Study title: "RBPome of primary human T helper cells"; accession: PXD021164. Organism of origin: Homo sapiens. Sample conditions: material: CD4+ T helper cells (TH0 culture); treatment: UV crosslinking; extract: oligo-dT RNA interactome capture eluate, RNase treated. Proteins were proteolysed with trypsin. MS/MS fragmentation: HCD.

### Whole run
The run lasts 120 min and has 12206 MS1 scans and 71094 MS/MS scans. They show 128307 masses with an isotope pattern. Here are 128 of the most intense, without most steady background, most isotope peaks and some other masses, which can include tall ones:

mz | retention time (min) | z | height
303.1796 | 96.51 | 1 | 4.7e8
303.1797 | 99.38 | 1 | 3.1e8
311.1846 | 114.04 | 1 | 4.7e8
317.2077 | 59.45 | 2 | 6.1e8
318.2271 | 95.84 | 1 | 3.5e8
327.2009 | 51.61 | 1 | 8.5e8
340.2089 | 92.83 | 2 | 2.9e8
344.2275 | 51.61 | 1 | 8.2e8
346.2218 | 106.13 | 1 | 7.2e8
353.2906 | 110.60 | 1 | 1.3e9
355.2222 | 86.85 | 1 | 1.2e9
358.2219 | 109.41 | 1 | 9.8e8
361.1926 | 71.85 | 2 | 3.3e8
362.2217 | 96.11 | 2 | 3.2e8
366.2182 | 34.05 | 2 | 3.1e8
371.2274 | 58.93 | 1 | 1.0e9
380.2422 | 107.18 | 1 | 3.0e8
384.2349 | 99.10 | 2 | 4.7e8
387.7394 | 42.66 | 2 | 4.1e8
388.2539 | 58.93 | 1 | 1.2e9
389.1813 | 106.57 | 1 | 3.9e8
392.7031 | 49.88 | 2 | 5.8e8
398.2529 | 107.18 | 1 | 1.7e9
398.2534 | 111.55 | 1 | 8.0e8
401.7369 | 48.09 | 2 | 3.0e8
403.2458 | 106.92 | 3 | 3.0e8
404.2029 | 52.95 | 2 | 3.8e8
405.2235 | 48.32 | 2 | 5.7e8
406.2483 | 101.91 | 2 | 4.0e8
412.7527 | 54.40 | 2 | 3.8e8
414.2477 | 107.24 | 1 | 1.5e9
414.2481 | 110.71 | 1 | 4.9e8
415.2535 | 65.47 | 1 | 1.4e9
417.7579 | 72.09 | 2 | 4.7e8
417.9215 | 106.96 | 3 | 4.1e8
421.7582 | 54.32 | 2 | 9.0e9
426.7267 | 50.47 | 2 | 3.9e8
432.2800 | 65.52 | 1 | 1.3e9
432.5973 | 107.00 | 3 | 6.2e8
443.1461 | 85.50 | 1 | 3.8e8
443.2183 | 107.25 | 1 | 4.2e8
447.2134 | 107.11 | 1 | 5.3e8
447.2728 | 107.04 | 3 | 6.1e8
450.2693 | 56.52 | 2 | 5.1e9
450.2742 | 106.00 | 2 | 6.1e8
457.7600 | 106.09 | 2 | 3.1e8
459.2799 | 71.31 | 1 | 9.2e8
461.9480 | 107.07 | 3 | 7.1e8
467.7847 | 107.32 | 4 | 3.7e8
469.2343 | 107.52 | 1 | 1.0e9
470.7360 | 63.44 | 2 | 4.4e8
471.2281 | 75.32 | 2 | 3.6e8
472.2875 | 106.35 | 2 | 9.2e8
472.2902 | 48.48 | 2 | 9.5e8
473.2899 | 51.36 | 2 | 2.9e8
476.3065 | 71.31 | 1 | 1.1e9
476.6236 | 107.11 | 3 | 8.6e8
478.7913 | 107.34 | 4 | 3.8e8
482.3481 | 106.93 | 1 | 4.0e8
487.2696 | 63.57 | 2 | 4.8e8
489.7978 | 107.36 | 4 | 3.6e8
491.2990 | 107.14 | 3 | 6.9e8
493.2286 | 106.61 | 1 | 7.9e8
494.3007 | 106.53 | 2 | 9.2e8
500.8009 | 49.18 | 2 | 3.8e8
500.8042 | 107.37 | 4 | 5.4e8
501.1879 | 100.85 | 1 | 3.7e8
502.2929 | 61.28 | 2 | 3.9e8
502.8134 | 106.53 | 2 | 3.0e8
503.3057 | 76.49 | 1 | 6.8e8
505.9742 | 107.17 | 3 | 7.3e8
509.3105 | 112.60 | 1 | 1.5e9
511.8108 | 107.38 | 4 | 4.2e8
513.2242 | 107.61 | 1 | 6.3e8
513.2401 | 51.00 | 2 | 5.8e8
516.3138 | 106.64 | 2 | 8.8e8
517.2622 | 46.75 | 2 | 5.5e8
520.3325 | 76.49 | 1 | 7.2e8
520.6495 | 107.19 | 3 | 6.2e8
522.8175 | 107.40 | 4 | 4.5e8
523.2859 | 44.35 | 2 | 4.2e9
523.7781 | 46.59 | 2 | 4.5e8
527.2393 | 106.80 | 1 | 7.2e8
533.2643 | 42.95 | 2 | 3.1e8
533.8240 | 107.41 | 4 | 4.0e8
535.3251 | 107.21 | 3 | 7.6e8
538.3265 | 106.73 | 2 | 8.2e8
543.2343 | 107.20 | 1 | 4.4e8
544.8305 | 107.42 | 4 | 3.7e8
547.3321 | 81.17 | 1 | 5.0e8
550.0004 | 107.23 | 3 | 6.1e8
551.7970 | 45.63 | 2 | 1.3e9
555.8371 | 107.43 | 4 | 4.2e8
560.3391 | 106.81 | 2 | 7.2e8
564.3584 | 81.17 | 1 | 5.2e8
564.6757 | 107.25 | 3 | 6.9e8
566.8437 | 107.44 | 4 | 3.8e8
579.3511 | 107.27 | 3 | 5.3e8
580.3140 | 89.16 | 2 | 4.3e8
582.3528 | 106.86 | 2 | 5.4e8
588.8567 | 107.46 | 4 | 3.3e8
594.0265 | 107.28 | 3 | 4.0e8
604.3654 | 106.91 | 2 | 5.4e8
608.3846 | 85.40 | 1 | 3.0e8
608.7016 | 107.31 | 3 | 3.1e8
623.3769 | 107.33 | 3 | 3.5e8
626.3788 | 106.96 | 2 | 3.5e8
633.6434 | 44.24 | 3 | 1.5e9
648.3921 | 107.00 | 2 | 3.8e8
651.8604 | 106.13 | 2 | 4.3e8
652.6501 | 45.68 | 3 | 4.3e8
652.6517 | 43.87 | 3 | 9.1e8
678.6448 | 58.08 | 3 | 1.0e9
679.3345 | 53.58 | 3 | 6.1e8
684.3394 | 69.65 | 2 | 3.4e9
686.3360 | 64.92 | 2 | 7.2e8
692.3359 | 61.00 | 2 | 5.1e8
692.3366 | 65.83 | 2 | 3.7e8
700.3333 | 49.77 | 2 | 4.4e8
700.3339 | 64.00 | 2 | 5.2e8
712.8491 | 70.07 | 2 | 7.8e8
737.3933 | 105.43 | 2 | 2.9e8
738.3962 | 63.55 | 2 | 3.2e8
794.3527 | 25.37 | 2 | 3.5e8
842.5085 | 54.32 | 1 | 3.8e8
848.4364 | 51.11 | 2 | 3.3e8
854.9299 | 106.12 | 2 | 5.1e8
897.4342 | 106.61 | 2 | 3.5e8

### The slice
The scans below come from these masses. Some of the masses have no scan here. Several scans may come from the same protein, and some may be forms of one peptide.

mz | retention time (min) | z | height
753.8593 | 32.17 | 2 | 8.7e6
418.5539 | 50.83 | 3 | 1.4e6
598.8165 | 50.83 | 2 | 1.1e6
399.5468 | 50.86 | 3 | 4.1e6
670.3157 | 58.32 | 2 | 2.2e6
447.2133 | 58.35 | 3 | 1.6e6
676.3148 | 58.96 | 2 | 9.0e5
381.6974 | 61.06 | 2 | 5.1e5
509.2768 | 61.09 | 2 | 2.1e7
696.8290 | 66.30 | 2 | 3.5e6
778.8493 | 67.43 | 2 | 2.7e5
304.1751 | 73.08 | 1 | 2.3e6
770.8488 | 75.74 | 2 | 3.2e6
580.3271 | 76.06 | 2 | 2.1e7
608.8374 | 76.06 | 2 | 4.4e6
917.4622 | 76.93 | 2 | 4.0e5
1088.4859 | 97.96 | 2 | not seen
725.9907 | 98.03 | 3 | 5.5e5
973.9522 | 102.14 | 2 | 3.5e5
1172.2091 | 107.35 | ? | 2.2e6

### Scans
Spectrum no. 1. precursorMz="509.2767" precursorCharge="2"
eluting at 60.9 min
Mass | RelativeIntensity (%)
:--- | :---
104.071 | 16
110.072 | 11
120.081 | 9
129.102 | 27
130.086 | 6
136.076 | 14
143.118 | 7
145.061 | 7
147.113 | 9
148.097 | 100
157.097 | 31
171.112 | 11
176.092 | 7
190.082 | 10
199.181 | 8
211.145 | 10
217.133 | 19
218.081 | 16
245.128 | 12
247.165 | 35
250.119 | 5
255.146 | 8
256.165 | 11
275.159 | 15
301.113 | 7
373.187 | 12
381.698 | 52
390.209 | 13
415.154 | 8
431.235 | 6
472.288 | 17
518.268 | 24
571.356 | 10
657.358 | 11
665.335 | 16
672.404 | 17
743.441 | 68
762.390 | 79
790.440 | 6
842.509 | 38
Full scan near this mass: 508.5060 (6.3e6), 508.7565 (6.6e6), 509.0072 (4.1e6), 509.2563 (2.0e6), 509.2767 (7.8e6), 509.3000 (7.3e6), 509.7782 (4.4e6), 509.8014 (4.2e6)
Peptide candidates:
* GVVPFQAGSR - 99%
Peak assignments:
Imm-F: 120.081
a2: 129.102
b2: 157.097
b3: 256.165
y4-NH3: 373.187
y7^2: 381.698
y4: 390.209
y8^2: 431.235
y5: 518.268
y6: 665.335
y7: 762.390

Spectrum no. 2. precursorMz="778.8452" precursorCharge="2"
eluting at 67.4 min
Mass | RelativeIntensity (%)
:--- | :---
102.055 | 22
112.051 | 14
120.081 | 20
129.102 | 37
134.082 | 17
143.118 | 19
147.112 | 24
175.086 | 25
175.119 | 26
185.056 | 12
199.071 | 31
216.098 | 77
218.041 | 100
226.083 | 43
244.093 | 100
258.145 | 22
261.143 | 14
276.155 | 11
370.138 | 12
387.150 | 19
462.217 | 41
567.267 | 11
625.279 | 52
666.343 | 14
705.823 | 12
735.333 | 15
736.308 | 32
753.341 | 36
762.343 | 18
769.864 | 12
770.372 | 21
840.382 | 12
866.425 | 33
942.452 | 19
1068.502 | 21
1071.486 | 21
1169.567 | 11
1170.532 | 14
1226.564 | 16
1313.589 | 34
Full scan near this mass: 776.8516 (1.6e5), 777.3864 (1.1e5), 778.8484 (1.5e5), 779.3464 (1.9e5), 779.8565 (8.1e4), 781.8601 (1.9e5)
Peptide candidates:
* NESGTW[+15.9949]IQYGEEK - 90%
Peak assignments:
Imm-E: 102.055
y1-H2O: 129.102
y1: 147.112
a2: 216.098
b2-H2O: 226.083
b2: 244.093
y2-H2O: 258.145
y2: 276.155
b4-H2O: 370.138
y4: 462.217
y5: 625.279
y6-H2O: 735.333
y6-NH3: 736.308
y6: 753.341
y7: 866.425
y8: 1068.502
y9: 1169.567
y10: 1226.564
y11: 1313.589

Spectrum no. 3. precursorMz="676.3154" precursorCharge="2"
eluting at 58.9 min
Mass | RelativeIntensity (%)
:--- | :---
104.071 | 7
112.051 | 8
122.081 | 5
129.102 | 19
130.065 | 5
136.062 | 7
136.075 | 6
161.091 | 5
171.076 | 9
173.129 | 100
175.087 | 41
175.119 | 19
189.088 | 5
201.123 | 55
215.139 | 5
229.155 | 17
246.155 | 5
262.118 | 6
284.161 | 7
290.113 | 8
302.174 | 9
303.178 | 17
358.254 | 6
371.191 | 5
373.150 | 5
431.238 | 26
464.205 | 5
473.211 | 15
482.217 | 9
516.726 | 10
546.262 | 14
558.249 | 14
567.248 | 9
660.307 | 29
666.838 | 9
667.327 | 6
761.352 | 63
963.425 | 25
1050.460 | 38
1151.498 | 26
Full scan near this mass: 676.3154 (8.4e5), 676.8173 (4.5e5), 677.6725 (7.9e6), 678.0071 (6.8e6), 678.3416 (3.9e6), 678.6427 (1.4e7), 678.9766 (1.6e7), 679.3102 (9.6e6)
Peptide candidates:
* SLTSW[+15.9949]TNDQGAR - 90%
Peak assignments:
TS-CO internal: 161.091
TS-H2O internal: 171.076
a2: 173.129
y1: 175.119
TS internal: 189.088
b2: 201.123
LT internal: 215.139
y2: 246.155
SW[+15.9949]-CO internal: 262.118
b3-H2O: 284.161
SW[+15.9949] internal: 290.113
b3: 302.174
y3: 303.178
b4-H2O: 371.191
y4: 431.238
y8-H2O^2: 473.211
y8^2: 482.217
y9-H2O^2: 516.726
y5: 546.262
y10-H2O^2: 567.248
y6: 660.307
y7: 761.352
y8: 963.425
y9: 1050.460
y10: 1151.498

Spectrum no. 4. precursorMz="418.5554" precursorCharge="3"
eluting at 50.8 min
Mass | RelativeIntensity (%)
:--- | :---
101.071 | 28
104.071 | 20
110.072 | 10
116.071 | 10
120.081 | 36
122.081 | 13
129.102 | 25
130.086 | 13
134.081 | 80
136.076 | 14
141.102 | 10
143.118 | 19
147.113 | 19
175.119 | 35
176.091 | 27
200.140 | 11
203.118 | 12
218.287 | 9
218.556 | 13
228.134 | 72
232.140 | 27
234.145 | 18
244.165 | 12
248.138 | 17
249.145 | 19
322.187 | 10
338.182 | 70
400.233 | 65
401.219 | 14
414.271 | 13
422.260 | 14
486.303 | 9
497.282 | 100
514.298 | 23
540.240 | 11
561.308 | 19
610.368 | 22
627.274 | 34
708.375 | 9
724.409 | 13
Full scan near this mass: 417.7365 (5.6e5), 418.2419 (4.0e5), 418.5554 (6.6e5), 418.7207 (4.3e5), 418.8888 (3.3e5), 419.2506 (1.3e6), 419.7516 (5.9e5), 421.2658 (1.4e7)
Peptide candidates: unknown

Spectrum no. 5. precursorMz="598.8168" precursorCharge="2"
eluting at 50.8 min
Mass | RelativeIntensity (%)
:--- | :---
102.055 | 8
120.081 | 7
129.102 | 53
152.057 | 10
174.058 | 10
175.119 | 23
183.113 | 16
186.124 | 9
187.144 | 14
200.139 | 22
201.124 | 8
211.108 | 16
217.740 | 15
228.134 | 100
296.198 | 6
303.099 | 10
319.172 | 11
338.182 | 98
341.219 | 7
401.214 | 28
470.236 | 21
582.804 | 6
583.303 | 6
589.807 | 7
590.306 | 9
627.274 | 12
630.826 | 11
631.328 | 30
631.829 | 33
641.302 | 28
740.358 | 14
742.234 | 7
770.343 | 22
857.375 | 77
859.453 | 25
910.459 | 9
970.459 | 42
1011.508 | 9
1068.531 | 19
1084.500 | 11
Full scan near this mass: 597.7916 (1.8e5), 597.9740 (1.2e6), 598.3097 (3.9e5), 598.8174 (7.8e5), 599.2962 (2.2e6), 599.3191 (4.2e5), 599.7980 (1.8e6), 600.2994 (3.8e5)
Peptide candidates:
* KGTGLLSSDYR - 99%
Peak assignments:
y1: 175.119
b2: 186.124
y2: 338.182
parent-H2O^2: 589.807
parent-NH3^2: 590.306
y5: 627.274
y6: 740.358
b9: 859.453
y8: 910.459
y9: 1011.508
y10: 1068.531

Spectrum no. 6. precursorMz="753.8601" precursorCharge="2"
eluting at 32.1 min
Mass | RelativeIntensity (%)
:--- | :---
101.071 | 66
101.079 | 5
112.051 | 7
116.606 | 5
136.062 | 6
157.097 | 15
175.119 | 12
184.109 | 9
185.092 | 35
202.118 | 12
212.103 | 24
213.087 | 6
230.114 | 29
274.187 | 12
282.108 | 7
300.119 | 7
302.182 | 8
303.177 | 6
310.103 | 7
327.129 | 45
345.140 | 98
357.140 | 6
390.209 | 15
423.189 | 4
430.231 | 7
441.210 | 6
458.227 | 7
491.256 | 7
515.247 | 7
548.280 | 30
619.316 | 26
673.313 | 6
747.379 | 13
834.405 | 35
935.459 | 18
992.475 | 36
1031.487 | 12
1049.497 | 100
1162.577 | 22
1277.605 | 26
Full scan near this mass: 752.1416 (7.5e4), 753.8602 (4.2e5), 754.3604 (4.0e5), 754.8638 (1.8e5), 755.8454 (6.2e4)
Peptide candidates:
* [+57.0215]-ATDLGGTSQAGTSQR - 70%
Peak assignments:
a1: 101.071
y1: 175.119
a2: 202.118
b2-H2O: 212.103
b2: 230.114
y2: 303.177
b3-H2O: 327.129
b3: 345.140
y3: 390.209
a4: 430.231
b4: 458.227
y4: 491.256
b5: 515.247
y5: 548.280
y6: 619.316
b7: 673.313
y7: 747.379
y8: 834.405
y9: 935.459
y10: 992.475
y11-H2O: 1031.487
y11: 1049.497
y12: 1162.577
y13: 1277.605

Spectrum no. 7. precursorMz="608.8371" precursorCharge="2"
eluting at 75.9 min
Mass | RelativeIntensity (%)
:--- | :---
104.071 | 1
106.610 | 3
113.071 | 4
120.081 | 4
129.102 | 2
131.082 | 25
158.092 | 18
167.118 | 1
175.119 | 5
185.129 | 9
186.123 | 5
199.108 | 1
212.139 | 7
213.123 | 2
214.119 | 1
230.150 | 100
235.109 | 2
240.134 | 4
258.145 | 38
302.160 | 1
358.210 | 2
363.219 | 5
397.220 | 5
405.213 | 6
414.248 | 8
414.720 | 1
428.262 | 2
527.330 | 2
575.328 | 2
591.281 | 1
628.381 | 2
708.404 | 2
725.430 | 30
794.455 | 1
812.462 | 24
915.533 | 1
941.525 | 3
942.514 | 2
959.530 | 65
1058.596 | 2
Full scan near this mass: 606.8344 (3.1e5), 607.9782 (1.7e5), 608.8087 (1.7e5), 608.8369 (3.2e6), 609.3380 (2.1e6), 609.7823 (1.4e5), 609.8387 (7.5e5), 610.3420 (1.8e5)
Peptide candidates:
* [+57.0215]-TVFSPTLPAAR - 70%
Peak assignments:
Imm-F: 120.081
a1: 131.082
y1-NH3: 158.092
y1: 175.119
PT internal: 199.108
a2: 230.150
FS internal: 235.109
b2-H2O: 240.134
b2: 258.145
y7^2: 363.219
y4-NH3: 397.220
b3: 405.213
y4: 414.248
y5: 527.330
y6: 628.381
y7-NH3: 708.404
y7: 725.430
y8-H2O: 794.455
y8: 812.462
y9-H2O: 941.525
y9: 959.530
y10: 1058.596

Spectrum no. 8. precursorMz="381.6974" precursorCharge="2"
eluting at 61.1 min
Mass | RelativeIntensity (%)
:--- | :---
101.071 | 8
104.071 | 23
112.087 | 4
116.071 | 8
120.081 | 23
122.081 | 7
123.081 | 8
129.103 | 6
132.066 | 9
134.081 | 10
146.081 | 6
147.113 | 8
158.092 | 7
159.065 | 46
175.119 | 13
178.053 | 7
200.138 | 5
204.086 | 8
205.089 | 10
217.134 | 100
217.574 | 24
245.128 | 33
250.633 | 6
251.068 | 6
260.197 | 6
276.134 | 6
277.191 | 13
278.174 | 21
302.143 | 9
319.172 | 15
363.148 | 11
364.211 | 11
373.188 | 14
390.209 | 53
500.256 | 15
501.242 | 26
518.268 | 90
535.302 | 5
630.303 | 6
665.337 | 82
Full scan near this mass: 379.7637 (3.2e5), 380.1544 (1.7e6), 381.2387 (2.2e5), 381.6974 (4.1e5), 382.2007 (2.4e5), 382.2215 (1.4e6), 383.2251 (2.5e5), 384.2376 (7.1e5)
Against scan 1, the neutral mass is about 255.16 Da lighter. The two peak together, so the shorter may have broken off the longer in the ion source. Recurring here: scan 1's y4, y5 and y6.
Peptide candidates:
* PFQAGSR - 99%
Peak assignments:
Imm-Q: 101.071
Imm-R-NH3: 112.087
Imm-F: 120.081
y1-NH3: 158.092
y1: 175.119
a2: 217.134
b2: 245.128
y5-H2O^2: 250.633
FQ internal: 276.134
y3-NH3: 302.143
y3: 319.172
b3: 373.188
y4: 390.209
y5-H2O: 500.256
b5: 501.242
y5: 518.268
y6: 665.337

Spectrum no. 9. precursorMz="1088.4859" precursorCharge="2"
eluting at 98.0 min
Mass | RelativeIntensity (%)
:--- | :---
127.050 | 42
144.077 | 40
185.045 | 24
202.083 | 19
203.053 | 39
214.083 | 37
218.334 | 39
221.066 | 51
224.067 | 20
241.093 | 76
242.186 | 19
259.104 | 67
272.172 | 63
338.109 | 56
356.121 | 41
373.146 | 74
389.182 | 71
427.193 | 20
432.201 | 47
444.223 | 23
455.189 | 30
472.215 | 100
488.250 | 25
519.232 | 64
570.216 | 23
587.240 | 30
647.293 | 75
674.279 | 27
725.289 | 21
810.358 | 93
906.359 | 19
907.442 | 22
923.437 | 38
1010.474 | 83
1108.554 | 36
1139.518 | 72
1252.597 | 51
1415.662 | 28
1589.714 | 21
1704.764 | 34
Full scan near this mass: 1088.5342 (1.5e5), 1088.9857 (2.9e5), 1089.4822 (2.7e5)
Peptide candidates:
* [+57.0215]-NSNVDSSYLESLYQSC[+57.0215]PR - 55%
Peak assignments:
a1: 144.077
SN internal: 202.083
b2-H2O: 241.093
b2: 259.104
y2: 272.172
b3-NH3: 356.121
b3: 373.146
y3: 432.201
a4: 444.223
b4-NH3: 455.189
b4: 472.215
y4: 519.232
b5-NH3: 570.216
b5: 587.240
y5: 647.293
b6: 674.279
y6: 810.358
b8-H2O: 906.359
y7: 923.437
y8: 1010.474
y9: 1139.518
y10: 1252.597
y11: 1415.662
y13: 1589.714
y14: 1704.764

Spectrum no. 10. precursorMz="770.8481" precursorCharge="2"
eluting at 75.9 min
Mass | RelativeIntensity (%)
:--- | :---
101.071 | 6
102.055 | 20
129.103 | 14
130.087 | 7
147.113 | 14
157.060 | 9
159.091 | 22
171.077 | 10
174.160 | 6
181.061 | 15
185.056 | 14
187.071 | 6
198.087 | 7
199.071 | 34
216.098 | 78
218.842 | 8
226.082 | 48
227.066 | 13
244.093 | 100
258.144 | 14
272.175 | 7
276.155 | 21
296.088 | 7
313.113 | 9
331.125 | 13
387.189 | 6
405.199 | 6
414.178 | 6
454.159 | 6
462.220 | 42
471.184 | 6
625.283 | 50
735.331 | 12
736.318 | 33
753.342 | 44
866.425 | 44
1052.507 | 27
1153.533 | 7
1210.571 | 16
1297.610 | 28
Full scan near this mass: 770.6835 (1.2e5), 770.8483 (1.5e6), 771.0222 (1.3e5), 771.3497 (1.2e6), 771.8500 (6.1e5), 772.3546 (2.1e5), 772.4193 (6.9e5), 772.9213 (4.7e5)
Relative to scan 2, this peptide measures about 15.99 Da lighter. The peaks in common include that scan's b2, y1, y2, y4, y5, y6 and y7. Shifted by that mass: that scan's y8 to 1052.507, y10 to 1210.571, y11 to 1297.610.
Peptide candidates:
* NESGTWIQYGEEK - 99%
Peak assignments:
Imm-Q: 101.071
Imm-E: 102.055
y1-H2O: 129.103
y1-NH3: 130.087
y1: 147.113
Imm-W: 159.091
GE internal: 187.071
a2: 216.098
b2-H2O: 226.082
b2-NH3: 227.066
b2: 244.093
y2-H2O: 258.144
y2: 276.155
b3-H2O: 313.113
b3: 331.125
y3-H2O: 387.189
y3: 405.199
y4: 462.220
b5-H2O: 471.184
y5: 625.283
y6-H2O: 735.331
y6-NH3: 736.318
y6: 753.342
y7: 866.425
y8: 1052.507
y10: 1210.571
y11: 1297.610

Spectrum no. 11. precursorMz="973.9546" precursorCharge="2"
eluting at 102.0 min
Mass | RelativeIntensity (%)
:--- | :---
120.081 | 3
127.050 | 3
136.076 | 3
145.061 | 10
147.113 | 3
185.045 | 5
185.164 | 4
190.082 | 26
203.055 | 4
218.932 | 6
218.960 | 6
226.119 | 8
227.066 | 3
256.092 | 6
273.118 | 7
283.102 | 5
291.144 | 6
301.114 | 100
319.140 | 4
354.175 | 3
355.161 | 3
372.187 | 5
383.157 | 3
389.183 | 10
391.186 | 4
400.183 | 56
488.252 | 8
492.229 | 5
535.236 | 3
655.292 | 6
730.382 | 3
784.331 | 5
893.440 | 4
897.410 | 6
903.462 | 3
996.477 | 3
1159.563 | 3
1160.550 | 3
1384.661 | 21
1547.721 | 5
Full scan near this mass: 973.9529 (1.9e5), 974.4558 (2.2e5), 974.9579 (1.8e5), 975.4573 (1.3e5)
Peptide candidates:
* [+57.0215]-DQVYPQYVIEYTEDK - 65%
* D[+57.0215]QVYPQYVIEYTEDK - 10%
The fragments leave the site open.
Peak assignments, taking the likeliest candidate:
Imm-Y: 136.076
a1: 145.061
y1: 147.113
PQ internal: 226.119
a2: 273.118
b2-H2O: 283.102
b2: 301.114
a3: 372.187
b3-NH3: 383.157
YPQ internal: 389.183
y3: 391.186
b3: 400.183
QVYP internal: 488.252
y4: 492.229
y5: 655.292
y6: 784.331
y7: 897.410
y8: 996.477
y9: 1159.563
y11: 1384.661
y12: 1547.721

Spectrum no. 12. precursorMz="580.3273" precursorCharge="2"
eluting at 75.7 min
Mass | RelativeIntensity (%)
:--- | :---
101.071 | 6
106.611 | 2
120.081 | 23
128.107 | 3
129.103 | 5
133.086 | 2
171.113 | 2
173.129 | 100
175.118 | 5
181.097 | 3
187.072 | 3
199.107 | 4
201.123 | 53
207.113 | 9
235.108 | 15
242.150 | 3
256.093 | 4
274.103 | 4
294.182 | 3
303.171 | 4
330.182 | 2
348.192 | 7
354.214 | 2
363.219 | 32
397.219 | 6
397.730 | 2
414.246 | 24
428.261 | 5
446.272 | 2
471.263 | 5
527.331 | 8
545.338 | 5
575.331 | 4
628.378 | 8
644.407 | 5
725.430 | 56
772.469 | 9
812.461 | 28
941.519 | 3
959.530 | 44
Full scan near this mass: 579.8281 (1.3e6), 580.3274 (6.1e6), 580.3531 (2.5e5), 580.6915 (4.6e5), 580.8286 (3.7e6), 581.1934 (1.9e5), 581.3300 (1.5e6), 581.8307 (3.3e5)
Peptide candidates:
* TVFSPTLPAAR - 99%
Peak assignments:
Imm-F: 120.081
PT-CO internal: 171.113
a2: 173.129
y1: 175.118
PT-H2O internal: 181.097
PT internal: 199.107
b2: 201.123
FS-CO internal: 207.113
FS internal: 235.108
b3-H2O: 330.182
b3: 348.192
y7-H2O^2: 354.214
y7^2: 363.219
y4-NH3: 397.219
y8-H2O^2: 397.730
y4: 414.246
y9-H2O^2: 471.263
y5: 527.331
y6: 628.378
y7: 725.430
y8: 812.461
y9-H2O: 941.519
y9: 959.530

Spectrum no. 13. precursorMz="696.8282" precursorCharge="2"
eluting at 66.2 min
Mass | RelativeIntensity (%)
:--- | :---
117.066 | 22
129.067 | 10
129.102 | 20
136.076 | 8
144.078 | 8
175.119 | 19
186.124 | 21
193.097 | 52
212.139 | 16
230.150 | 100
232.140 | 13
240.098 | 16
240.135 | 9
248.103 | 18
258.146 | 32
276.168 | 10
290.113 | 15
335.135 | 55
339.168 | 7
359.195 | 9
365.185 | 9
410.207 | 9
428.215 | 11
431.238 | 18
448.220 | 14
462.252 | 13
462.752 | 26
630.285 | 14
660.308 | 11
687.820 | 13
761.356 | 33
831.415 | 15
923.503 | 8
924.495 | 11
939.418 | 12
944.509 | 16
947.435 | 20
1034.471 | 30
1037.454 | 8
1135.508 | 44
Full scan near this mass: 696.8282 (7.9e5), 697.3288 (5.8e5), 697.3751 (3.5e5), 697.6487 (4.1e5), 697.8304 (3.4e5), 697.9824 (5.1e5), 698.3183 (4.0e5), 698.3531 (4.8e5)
Compared with scan 3, this peptide measures about 41.03 Da heavier. Recurring here: scan 3's y1, y4, y6 and y7.
Peptide candidates:
* [+57.0215]-SLTSWTNDQGAR - 65%
Peak assignments:
a1: 117.066
GA internal: 129.067
y1: 175.119
a2: 230.150
b2-H2O: 240.135
b2: 258.146
b3: 359.195
b4-H2O: 428.215
y4: 431.238
y6: 660.308
parent-H2O^2: 687.820
y7: 761.356
y8: 947.435
y9: 1034.471
y10: 1135.508

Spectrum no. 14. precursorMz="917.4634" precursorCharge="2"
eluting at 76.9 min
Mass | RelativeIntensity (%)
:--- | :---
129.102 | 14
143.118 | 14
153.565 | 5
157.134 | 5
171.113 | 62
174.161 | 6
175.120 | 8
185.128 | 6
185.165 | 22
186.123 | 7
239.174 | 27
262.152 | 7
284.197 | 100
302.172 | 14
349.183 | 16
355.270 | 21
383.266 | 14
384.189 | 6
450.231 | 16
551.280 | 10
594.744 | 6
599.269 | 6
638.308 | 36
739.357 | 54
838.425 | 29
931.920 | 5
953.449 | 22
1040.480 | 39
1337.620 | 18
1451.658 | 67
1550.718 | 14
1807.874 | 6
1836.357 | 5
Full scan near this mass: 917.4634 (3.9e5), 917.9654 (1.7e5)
Peptide candidates:
* VALVND[-18.0106]SLSDVTSTTSSR - 70%
* VALVNDS[-18.0106]LSDVTSTTSSR - 15%
The fragments leave the site open.
Peak assignments, taking the likeliest candidate:
a2: 143.118
AL-CO internal: 157.134
b2: 171.113
y1: 175.120
AL internal: 185.128
y2: 262.152
b3: 284.197
y3: 349.183
a4: 355.270
b4: 383.266
y4: 450.231
y5: 551.280
y6: 638.308
y7: 739.357
y8: 838.425
y9: 953.449
y10: 1040.480
y13: 1337.620
y14: 1451.658
y15: 1550.718

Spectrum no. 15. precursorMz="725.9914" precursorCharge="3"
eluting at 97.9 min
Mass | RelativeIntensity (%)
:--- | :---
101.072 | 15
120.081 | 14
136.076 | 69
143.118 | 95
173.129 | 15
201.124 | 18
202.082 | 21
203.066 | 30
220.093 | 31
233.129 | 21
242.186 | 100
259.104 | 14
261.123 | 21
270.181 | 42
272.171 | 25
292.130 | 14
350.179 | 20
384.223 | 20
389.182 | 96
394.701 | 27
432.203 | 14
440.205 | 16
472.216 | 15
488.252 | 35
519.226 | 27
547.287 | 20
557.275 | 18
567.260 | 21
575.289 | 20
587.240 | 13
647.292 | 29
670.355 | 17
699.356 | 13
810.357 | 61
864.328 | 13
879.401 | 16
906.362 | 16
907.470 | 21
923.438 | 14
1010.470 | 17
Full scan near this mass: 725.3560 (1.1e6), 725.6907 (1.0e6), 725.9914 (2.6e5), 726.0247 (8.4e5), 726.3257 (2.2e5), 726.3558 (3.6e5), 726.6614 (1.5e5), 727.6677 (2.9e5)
Peptide candidates:
* [+57.0215]-NSNVDSSYLESLYQSC[+57.0215]PR - 65%
Peak assignments:
Imm-Q: 101.072
Imm-Y: 136.076
b2: 259.104
y2: 272.171
y3: 432.203
b4: 472.216
y4: 519.226
b5: 587.240
y5: 647.292
y6: 810.357
b8-H2O: 906.362
y7: 923.438
y8: 1010.470

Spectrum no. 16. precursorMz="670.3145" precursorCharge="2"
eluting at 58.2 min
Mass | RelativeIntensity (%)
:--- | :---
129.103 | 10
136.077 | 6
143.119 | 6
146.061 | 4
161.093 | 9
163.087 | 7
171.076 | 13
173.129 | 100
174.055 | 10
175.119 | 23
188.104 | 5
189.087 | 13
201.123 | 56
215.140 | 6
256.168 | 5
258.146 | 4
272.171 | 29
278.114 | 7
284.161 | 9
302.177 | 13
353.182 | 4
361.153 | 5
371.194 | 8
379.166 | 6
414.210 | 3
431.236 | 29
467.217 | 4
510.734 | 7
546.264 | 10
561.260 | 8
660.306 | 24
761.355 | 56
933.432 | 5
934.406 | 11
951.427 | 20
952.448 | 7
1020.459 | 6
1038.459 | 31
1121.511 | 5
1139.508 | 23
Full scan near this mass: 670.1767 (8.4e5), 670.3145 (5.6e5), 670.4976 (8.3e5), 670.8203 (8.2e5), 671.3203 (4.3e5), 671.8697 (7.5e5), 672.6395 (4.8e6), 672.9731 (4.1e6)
Compared with scan 3, the neutral mass is about 12.00 Da lighter. Recurring here: scan 3's b2, y1, y4, y5, y6 and y7. Shifted by that mass: scan 3's y8 to 951.427, y9 to 1038.459, y10 to 1139.508.
Peptide candidates:
* SLTSW[+3.9949]TNDQGAR - 90%
Peak assignments:
TS-CO internal: 161.093
TS-H2O internal: 171.076
a2: 173.129
y1: 175.119
TS internal: 189.087
b2: 201.123
LT internal: 215.140
SW[+3.9949] internal: 278.114
b3-H2O: 284.161
b4-H2O: 371.194
y4-NH3: 414.210
y4: 431.236
y8-H2O^2: 467.217
y9-H2O^2: 510.734
y5: 546.264
y6: 660.306
y7: 761.355
y8-NH3: 934.406
y8: 951.427
y9-H2O: 1020.459
y9: 1038.459
y10: 1139.508

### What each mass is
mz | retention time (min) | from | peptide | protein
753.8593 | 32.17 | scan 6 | [+57.0215]-ATDLGGTSQAGTSQR (uncertain) | ZC3HAV1, if the peptide is right
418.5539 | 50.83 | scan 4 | no label | -
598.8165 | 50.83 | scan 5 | KGTGLLSSDYR | ZC3HAV1
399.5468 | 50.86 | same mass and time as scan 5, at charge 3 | KGTGLLSSDYR | ZC3HAV1
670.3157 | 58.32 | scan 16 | SLTSW[+3.9949]TNDQGAR | ZC3HAV1
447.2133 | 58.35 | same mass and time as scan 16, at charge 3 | SLTSW[+3.9949]TNDQGAR | ZC3HAV1
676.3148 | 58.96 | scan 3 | SLTSW[+15.9949]TNDQGAR | ZC3HAV1
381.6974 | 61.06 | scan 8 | PFQAGSR | ZC3HAV1
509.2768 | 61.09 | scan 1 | GVVPFQAGSR | ZC3HAV1
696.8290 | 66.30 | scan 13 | [+57.0215]-SLTSWTNDQGAR (uncertain) | ZC3HAV1, if the peptide is right
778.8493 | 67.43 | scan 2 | NESGTW[+15.9949]IQYGEEK | ZC3HAV1
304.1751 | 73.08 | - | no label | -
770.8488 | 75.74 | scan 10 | NESGTWIQYGEEK | ZC3HAV1
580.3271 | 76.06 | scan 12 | TVFSPTLPAAR | ZC3HAV1
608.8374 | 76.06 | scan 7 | [+57.0215]-TVFSPTLPAAR (uncertain) | ZC3HAV1, if the peptide is right
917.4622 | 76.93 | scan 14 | VALVND[-18.0106]SLSDVTSTTSSR (site uncertain) | ZC3HAV1
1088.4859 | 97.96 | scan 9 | [+57.0215]-NSNVDSSYLESLYQSC[+57.0215]PR (uncertain) | ZC3HAV1, if the peptide is right
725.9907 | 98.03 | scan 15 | [+57.0215]-NSNVDSSYLESLYQSC[+57.0215]PR (uncertain) | ZC3HAV1, if the peptide is right
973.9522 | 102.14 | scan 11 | [+57.0215]-DQVYPQYVIEYTEDK (uncertain) | ZC3HAV1, if the peptide is right
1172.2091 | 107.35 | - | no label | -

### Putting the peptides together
- Scans 1, 2, 3, 5, 8, 10, 12, 14 and 16: 7 peptides of Zinc finger CCCH-type antiviral protein 1 (ZC3HAV1, Q7Z2W4). These scans cover residues 361-372, 375-385, 401-411, 486-503, 613-625 and 648-657 of its 902 residues. Scans 6, 7, 9, 11, 13 and 15 may belong here too.